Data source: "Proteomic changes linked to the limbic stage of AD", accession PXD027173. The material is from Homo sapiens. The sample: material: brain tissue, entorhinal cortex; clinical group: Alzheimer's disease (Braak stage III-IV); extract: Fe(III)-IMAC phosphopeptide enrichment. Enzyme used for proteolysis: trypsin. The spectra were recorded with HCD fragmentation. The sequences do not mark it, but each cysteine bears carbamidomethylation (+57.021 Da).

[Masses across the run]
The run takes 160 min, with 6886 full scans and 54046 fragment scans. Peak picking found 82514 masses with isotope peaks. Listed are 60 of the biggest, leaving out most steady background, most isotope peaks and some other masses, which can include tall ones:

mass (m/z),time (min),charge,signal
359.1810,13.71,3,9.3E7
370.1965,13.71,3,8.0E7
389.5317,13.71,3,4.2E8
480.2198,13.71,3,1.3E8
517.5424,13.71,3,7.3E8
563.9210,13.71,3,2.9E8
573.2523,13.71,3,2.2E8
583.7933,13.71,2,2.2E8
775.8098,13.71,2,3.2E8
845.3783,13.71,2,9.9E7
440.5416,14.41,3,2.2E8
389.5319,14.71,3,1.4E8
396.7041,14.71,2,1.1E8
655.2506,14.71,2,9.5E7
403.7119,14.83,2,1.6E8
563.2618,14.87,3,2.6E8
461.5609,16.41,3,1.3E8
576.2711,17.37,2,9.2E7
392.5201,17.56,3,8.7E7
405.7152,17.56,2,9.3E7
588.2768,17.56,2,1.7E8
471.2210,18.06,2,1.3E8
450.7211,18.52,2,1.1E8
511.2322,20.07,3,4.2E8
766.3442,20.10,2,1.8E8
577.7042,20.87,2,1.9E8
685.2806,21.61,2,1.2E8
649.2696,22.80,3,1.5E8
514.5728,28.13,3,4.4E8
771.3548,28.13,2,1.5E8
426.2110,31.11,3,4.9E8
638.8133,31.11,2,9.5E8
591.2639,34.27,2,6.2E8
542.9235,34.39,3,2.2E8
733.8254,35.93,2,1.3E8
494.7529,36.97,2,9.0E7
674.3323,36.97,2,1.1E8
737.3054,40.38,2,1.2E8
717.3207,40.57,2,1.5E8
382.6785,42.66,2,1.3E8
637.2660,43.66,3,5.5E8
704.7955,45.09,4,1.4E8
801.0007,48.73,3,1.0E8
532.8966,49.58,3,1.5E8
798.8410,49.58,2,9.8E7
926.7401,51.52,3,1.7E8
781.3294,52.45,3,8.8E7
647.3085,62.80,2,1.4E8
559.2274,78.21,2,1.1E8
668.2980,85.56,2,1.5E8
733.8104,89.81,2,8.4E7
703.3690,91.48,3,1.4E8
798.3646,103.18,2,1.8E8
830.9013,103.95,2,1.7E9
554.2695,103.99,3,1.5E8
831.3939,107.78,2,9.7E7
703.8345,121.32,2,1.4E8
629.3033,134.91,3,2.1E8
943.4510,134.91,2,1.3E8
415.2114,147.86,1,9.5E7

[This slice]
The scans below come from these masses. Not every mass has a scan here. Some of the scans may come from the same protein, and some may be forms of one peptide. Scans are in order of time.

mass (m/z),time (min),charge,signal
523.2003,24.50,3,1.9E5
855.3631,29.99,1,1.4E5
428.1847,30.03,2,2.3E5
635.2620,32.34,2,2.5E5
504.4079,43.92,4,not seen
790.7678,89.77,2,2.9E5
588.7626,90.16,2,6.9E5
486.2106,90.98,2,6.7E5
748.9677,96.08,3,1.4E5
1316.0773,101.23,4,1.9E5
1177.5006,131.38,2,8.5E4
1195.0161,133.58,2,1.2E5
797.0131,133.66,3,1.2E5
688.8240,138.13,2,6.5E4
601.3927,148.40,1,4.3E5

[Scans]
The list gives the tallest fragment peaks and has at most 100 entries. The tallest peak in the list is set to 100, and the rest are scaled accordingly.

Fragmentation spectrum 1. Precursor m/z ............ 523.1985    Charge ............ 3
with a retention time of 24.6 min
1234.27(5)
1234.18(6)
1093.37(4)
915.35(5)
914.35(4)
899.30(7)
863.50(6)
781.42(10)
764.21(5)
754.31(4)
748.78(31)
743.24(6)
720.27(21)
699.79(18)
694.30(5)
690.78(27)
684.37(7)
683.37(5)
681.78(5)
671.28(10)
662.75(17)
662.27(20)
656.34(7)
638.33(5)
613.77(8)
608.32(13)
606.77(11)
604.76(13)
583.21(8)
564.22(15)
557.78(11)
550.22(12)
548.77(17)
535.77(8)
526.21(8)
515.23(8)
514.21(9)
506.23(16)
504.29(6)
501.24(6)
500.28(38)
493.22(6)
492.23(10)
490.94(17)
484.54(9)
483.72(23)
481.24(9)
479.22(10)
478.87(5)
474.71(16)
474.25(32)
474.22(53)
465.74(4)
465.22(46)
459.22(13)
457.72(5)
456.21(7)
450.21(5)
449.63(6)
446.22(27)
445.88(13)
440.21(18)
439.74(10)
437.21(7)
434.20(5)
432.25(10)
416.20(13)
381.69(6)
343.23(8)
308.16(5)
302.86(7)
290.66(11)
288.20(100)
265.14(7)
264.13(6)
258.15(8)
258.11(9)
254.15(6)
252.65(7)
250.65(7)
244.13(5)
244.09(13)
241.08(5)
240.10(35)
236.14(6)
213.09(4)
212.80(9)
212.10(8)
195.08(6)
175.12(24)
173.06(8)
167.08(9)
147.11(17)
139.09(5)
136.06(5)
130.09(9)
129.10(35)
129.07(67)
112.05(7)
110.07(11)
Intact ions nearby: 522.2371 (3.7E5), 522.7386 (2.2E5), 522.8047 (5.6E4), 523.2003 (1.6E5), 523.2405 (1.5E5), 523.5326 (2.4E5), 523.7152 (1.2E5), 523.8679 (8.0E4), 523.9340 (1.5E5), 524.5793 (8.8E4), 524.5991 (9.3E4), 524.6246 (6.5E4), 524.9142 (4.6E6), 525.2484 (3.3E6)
Identified fragments:
- 110.07: immonium H
- 129.07: b2
- 175.12: y1
- 244.09: b3
- 250.65: y4²⁺
- 288.20: y2
- 500.28: y4
- 526.21: y8²⁺
- 613.77: y11-H3PO4²⁺
- 656.34: y6-H3PO4
- 662.75: y11²⁺
- 671.28: y12-H3PO4²⁺
- 699.79: y13-H3PO4²⁺
- 720.27: y12²⁺
- 748.78: y13²⁺
- 754.31: y6
- 914.35: y7
- 915.35: y7 M+1
First choice: AGDGSEHCSS[+79.9663]PDLR, probability 75%; AGDGSEHCS[+79.9663]SPDLR, probability 20%

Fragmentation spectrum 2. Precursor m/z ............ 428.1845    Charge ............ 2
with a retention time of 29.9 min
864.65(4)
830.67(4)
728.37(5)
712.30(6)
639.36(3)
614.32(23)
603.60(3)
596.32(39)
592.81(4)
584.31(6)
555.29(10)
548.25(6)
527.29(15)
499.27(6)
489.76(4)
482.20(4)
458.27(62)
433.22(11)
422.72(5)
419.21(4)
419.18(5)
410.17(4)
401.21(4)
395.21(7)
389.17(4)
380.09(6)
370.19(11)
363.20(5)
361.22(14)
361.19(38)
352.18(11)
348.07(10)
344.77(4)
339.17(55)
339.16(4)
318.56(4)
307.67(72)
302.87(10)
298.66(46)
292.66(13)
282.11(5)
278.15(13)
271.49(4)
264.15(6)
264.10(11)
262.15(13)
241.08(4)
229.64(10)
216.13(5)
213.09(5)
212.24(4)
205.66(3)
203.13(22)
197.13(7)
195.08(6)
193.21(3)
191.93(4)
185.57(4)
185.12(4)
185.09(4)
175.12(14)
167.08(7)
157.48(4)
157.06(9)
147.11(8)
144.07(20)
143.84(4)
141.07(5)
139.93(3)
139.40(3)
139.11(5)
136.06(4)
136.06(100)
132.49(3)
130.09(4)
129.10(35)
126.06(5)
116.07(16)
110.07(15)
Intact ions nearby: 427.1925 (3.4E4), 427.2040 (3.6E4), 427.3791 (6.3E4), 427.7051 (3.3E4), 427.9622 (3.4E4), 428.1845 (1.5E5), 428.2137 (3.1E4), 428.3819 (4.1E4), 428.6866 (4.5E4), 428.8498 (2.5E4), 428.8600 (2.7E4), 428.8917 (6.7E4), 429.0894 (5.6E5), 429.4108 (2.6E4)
Identified fragments:
- 116.07: a1
- 144.07: b1
- 175.12: y1
- 213.09: b2-H2O
- 229.64: y4²⁺
- 262.15: y2
- 264.15: y5-H3PO4²⁺
- 307.67: y6-H3PO4²⁺
- 361.22: y3
- 380.09: b3-H2O
- 419.18: precursor-H2O²⁺
- 458.27: y4
- 527.29: y5-H3PO4
- 614.32: y6-H3PO4
- 712.30: y6
First choice: [+42.0106]-TSS[+79.9663]PVSR, probability 99%

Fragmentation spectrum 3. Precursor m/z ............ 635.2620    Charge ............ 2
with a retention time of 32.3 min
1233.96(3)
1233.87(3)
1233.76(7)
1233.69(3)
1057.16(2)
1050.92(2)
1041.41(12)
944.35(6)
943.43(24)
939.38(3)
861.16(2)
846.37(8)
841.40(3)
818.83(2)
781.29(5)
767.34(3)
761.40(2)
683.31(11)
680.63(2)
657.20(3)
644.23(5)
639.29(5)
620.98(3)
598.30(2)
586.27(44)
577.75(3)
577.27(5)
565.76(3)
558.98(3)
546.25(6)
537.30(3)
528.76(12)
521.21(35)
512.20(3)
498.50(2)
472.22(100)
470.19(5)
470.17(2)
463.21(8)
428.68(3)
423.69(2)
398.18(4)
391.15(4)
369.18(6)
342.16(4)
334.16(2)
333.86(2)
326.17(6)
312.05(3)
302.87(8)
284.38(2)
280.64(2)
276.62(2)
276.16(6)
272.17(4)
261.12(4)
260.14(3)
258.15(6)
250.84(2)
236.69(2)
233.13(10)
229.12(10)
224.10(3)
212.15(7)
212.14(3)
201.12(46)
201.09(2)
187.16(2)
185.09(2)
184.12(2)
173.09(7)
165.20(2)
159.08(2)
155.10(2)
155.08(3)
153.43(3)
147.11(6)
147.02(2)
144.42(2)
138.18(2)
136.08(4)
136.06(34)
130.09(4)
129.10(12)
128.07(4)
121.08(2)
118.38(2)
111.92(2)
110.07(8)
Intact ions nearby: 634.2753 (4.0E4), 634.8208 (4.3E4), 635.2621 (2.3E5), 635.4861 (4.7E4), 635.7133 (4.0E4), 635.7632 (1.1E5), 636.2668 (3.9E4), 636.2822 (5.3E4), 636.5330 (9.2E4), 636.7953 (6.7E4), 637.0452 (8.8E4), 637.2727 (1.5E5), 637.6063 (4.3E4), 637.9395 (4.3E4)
Identified fragments:
- 110.07: immonium H
- 129.10: y1-H2O
- 130.09: y1-NH3
- 136.08: immonium Y
- 147.11: y1
- 201.12: a2
- 229.12: b2
- 233.13: internal-PY-CO
- 258.15: y2-H2O
- 261.12: internal-PY
- 276.16: y2
- 326.17: b3
- 342.16: y6-H3PO4²⁺
- 391.15: y6²⁺
- 398.18: internal-PYH
- 423.69: y7-H3PO4²⁺
- 472.22: y8-H3PO4²⁺
- 512.20: y8-H2O²⁺
- 521.21: y8²⁺
- 528.76: y9-H3PO4²⁺
- 546.25: y5-H3PO4
- 577.75: y9²⁺
- 586.27: precursor-H3PO4²⁺
- 644.23: y5
- 683.31: y6-H3PO4
- 781.29: y6
- 846.37: y7-H3PO4
- 943.43: y8-H3PO4
- 944.35: y7
- 1041.41: y8
First choice: DLPYHSNS[+79.9663]EK, probability 55%; DLPYHS[+79.9663]NSEK, probability 40%

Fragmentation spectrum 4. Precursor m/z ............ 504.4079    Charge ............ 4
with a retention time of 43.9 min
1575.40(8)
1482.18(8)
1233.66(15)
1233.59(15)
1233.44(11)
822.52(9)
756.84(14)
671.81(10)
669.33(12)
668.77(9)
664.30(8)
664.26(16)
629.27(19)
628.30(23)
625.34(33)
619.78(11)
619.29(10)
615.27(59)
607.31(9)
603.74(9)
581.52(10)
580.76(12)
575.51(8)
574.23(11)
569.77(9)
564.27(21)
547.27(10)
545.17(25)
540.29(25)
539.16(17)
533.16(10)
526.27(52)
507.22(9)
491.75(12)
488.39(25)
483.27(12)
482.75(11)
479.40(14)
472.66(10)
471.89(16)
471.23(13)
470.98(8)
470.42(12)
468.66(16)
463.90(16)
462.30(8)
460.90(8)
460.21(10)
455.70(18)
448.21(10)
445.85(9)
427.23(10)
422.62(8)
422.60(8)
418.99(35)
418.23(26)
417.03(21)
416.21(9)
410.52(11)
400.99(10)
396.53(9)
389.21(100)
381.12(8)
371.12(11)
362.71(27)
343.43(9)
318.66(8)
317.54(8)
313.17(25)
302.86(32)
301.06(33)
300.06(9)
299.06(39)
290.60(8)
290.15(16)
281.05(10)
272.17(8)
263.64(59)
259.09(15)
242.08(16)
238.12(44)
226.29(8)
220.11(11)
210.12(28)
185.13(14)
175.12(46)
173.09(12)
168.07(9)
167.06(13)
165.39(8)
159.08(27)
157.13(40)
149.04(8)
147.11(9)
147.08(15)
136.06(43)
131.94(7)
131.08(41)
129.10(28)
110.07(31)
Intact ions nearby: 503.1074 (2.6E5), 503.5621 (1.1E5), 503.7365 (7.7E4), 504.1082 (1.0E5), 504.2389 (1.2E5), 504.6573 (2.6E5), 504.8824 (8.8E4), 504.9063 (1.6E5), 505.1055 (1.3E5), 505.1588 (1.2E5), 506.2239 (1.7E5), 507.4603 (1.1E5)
Identified fragments: -
First choice: no confident match

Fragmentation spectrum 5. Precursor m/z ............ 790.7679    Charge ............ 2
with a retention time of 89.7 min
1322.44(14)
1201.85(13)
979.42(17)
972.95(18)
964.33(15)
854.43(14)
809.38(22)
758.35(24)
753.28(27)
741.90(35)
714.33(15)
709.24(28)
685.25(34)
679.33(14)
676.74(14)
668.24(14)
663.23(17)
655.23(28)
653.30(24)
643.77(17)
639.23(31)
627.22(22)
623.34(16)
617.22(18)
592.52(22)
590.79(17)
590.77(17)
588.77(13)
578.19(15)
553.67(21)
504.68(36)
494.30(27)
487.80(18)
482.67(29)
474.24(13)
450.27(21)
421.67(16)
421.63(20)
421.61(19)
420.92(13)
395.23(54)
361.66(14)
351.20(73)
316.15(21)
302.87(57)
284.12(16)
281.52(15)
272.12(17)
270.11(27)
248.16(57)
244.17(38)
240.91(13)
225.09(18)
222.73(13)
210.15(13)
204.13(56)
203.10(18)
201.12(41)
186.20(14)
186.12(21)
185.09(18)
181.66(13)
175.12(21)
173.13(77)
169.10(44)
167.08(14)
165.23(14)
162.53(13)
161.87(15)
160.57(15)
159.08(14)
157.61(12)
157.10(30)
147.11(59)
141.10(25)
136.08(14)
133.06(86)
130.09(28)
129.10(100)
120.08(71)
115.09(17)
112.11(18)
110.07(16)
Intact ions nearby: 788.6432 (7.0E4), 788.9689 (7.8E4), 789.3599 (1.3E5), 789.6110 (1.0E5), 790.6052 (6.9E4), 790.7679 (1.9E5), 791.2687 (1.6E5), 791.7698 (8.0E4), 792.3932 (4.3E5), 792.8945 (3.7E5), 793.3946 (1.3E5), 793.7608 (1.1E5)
Identified fragments: -
First choice: unidentified

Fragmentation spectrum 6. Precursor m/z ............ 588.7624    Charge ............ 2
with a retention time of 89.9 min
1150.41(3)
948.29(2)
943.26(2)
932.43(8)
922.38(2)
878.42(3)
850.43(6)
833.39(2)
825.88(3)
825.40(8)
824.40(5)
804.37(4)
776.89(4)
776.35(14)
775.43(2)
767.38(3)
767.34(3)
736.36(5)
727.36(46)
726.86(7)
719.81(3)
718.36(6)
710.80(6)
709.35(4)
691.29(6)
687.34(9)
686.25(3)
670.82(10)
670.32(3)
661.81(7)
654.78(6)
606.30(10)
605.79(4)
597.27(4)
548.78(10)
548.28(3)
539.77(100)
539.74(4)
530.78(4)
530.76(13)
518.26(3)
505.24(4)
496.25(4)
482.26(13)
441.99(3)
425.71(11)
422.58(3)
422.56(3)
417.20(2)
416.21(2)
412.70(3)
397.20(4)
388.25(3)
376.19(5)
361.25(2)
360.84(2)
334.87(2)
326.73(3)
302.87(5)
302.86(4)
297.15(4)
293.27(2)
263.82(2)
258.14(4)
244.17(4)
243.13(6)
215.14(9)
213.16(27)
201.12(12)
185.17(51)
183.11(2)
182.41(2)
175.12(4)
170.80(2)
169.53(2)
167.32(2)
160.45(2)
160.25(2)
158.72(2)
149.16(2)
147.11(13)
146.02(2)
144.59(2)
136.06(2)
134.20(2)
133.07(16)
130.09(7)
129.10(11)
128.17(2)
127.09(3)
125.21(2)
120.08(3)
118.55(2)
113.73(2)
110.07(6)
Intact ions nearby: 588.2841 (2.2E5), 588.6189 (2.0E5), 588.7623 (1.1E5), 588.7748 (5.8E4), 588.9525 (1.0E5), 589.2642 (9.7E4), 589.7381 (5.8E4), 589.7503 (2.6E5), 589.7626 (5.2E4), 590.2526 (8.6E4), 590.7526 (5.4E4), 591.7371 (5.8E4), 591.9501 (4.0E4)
Identified fragments: -
First choice: no peptide assigned

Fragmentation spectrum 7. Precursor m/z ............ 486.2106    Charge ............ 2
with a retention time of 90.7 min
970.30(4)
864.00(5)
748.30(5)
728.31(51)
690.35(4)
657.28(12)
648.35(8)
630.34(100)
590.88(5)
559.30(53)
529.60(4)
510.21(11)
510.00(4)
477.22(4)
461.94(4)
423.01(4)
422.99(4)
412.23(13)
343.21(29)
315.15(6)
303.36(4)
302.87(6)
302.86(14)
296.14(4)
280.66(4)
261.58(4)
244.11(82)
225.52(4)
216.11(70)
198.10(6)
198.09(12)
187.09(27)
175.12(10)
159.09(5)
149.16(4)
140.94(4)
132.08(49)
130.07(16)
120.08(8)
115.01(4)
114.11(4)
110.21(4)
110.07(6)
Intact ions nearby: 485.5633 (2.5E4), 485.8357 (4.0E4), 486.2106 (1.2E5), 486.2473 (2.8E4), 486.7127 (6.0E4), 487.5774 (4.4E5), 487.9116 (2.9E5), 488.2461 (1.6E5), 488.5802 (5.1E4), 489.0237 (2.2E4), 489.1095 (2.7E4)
Identified fragments:
- 120.08: immonium F
- 159.09: immonium W
- 175.12: y1
- 216.11: a2
- 244.11: b2
- 315.15: b3
- 343.21: y3
- 412.23: y4-H3PO4
- 510.21: y4
- 559.30: y5-H3PO4
- 630.34: y6-H3PO4
- 657.28: y5
- 728.31: y6
First choice: GWAFS[+79.9663]PAR, probability 99%

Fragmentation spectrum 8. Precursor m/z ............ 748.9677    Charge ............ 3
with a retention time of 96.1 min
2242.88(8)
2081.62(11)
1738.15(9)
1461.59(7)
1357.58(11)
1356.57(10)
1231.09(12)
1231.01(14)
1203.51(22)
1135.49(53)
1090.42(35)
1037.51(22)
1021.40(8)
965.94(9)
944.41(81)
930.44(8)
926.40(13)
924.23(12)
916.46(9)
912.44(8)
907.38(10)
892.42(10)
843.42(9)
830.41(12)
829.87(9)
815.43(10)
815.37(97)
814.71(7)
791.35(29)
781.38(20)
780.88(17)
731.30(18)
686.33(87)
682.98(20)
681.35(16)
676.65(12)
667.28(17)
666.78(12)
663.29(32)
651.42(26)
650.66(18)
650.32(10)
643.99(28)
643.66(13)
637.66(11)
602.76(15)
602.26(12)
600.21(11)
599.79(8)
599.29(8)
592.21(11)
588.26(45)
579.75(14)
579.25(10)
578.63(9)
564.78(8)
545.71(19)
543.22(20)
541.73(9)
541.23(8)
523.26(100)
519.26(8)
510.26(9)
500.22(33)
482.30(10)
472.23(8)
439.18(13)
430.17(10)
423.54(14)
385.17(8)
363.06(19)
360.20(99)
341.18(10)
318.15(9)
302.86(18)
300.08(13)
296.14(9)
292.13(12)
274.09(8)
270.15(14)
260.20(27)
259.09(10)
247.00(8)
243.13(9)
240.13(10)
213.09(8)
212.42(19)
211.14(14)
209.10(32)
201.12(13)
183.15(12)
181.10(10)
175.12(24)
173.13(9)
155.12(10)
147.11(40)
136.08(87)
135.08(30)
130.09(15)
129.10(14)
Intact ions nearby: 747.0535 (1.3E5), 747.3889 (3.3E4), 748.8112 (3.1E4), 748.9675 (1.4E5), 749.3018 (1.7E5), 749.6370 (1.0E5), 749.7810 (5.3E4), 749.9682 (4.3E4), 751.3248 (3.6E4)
Identified fragments:
- 136.08: immonium Y
- 175.12: y1
- 209.10: b2
- 243.13: internal-LE
- 259.09: internal-EE
- 292.13: internal-YQ
- 296.14: b3
- 360.20: y3
- 472.23: a5
- 500.22: b5
- 523.26: y4
- 545.71: b10-H3PO4²⁺
- 602.26: b11-H3PO4²⁺
- 602.76: b11-H3PO4²⁺ M+1
- 663.29: b6
- 666.78: b12-H3PO4²⁺
- 667.28: b12-H3PO4²⁺ M+1
- 686.33: y5
- 731.30: b13-H3PO4²⁺
- 791.35: b7
- 815.37: y6
- 926.40: y7-H2O
- 944.41: y7
- 1021.40: b9
- 1090.42: b10-H3PO4
- 1203.51: b11-H3PO4
- 1356.57: y11-H3PO4
- 1357.58: y11-H3PO4 M+1
- 1461.59: b13-H3PO4
First choice: AHSGFYQDDS[+79.9663]LEEYYGQR, probability 99%

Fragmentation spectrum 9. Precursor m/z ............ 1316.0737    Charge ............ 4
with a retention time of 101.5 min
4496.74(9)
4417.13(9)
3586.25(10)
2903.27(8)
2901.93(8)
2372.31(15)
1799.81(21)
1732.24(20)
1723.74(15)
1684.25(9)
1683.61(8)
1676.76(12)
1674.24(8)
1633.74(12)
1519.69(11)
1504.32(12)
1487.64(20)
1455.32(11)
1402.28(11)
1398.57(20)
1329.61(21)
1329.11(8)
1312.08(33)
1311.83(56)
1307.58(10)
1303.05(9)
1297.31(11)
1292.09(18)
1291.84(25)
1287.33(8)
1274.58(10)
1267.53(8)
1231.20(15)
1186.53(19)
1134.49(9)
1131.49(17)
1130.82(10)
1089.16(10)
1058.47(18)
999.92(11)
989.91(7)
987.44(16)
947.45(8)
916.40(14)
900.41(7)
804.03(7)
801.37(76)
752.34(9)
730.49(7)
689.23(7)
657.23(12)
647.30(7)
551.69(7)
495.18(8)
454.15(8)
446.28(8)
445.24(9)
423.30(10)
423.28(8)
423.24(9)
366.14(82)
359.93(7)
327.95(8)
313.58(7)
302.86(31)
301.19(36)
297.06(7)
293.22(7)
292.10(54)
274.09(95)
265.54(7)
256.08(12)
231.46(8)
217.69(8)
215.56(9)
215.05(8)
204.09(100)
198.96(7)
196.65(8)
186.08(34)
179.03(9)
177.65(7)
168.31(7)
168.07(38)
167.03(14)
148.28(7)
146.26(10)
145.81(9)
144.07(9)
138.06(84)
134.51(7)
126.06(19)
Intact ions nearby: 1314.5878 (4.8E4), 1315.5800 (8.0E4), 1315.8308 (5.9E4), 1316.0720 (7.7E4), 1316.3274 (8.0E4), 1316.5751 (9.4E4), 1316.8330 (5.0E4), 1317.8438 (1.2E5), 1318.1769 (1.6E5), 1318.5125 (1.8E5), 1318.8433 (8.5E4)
Identified fragments: -
First choice: none found

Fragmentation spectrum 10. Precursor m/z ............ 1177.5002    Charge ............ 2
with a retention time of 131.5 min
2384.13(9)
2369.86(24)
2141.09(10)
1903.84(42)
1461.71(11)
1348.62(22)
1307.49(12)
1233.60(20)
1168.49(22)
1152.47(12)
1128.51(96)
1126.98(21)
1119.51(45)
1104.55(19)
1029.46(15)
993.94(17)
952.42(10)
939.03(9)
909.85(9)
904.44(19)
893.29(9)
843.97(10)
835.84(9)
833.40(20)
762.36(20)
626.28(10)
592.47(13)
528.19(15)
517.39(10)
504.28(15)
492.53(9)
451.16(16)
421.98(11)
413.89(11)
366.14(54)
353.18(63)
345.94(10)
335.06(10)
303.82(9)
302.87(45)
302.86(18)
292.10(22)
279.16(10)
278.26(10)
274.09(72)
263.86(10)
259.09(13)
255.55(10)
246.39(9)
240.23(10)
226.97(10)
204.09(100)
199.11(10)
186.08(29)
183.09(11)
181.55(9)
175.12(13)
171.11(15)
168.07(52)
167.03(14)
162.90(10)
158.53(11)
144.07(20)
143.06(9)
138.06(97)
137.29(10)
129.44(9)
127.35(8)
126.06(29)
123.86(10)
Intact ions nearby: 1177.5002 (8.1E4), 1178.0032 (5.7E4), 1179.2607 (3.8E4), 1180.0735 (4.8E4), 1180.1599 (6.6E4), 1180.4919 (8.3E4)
Identified fragments:
- 171.11: a2
- 175.12: y1
- 199.11: b2
- 353.18: b4-H3PO4
- 451.16: b4
- 504.28: y4
- 762.36: y6
- 833.40: y7
- 893.29: b8
- 904.44: y8
- 952.42: y17²⁺
- 993.94: y18-H3PO4²⁺
- 1029.46: y19-H3PO4²⁺
- 1104.55: y10
- 1126.98: y20²⁺
- 1128.51: precursor-H3PO4²⁺
- 1152.47: b11-H3PO4
- 1168.49: precursor-H2O²⁺
- 1233.60: y11
- 1348.62: y12
- 1461.71: y13
- 1903.84: y17
First choice: TPAT[+79.9663]PDDDLDESLAAEESELR, probability 99%

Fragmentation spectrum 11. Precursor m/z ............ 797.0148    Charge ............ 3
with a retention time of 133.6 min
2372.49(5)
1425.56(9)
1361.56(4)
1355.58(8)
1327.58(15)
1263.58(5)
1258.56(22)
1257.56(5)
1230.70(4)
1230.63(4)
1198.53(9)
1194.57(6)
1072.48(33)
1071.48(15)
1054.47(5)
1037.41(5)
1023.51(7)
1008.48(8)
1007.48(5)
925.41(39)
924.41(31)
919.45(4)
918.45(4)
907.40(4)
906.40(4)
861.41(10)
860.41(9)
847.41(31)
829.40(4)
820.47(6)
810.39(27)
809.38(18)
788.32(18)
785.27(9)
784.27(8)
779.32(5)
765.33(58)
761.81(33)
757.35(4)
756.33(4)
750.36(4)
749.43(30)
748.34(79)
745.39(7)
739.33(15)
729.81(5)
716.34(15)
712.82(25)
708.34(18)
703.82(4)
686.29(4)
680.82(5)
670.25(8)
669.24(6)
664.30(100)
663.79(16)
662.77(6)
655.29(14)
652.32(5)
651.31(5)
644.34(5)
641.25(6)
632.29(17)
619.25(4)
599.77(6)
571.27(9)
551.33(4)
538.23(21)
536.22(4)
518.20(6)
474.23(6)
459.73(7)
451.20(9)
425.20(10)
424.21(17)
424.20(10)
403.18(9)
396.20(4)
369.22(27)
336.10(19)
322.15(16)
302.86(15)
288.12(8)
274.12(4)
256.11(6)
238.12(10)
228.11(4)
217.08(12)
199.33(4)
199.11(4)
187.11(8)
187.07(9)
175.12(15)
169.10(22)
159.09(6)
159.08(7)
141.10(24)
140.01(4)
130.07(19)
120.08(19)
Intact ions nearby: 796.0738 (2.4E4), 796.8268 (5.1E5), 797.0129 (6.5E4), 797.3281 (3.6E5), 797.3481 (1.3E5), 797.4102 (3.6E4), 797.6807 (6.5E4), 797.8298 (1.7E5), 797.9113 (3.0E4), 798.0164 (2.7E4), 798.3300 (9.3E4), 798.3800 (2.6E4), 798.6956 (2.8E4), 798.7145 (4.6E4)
Identified fragments:
- 120.08: immonium F
- 175.12: y1
- 217.08: b2
- 288.12: internal-TGE
- 369.22: y3
- 424.21: y7²⁺
- 459.73: y8²⁺
- 536.22: y4
- 551.33: y5-H3PO4
- 664.30: b6
- 749.43: y7-H3PO4
- 750.36: y6
- 779.32: b7
- 820.47: y8-H3PO4
- 829.40: y7-H2O
- 847.41: y7
- 918.45: y8
- 919.45: y8 M+1
- 1037.41: b9
First choice: TDVSNFDEEFTGEAPTLS[+79.9663]PPR, probability 99%

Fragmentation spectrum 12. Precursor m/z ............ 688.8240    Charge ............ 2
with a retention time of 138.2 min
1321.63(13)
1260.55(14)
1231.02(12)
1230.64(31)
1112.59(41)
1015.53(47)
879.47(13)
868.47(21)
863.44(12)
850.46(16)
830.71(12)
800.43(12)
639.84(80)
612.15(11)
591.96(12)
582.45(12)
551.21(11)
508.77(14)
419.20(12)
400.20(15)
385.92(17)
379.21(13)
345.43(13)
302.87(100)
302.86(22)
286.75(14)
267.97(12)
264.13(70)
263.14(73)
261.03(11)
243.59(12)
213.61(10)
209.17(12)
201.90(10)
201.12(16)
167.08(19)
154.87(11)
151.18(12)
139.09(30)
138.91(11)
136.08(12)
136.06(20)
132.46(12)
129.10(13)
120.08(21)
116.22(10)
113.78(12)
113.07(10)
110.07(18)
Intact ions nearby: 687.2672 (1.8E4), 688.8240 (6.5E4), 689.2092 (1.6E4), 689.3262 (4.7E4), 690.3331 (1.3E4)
Identified fragments:
- 110.07: immonium H
- 120.08: immonium F
- 167.08: b2-H3PO4
- 263.14: y2
- 264.13: b3-H3PO4
- 379.21: internal-QIH
- 400.20: y3
- 508.77: b9-H3PO4²⁺
- 639.84: precursor-H3PO4²⁺
- 868.47: y7
- 879.47: b8-H3PO4
- 1015.53: y8
- 1112.59: y9
First choice: S[+79.9663]PPFNLQIHPF, probability 99%

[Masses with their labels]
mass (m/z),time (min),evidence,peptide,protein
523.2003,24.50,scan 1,AGDGSEHCSS[+79.9663]PDLR (site uncertain),JAKMIP2
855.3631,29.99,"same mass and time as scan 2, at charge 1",[+42.0106]-TSS[+79.9663]PVSR,MCRIP1
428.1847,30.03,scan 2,[+42.0106]-TSS[+79.9663]PVSR,MCRIP1
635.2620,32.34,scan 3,DLPYHSNS[+79.9663]EK (site uncertain),ILDR2
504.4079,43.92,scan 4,unknown,-
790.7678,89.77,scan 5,unknown,-
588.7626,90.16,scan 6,unknown,-
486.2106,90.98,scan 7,GWAFS[+79.9663]PAR,ILDR2
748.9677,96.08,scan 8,AHSGFYQDDS[+79.9663]LEEYYGQR,ILDR2
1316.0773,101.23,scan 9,unknown,-
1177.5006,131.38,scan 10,TPAT[+79.9663]PDDDLDESLAAEESELR,JAKMIP2
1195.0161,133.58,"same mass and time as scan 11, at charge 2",TDVSNFDEEFTGEAPTLS[+79.9663]PPR,PKN1
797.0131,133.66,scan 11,TDVSNFDEEFTGEAPTLS[+79.9663]PPR,PKN1
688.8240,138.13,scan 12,S[+79.9663]PPFNLQIHPF,JAKMIP2
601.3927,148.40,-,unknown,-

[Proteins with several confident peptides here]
- Scans 1, 10 and 12: 3 peptides of Janus kinase and microtubule-interacting protein 2 (JAKMIP2, Q96AA8). These scans cover residues 269-282, 457-477 and 598-608 of its 810 residues.
- Scans 3, 7 and 8: 3 peptides of Immunoglobulin-like domain-containing receptor 2 (ILDR2, Q71H61). These scans cover residues 464-481, 494-501 and 609-618 of its 639 residues.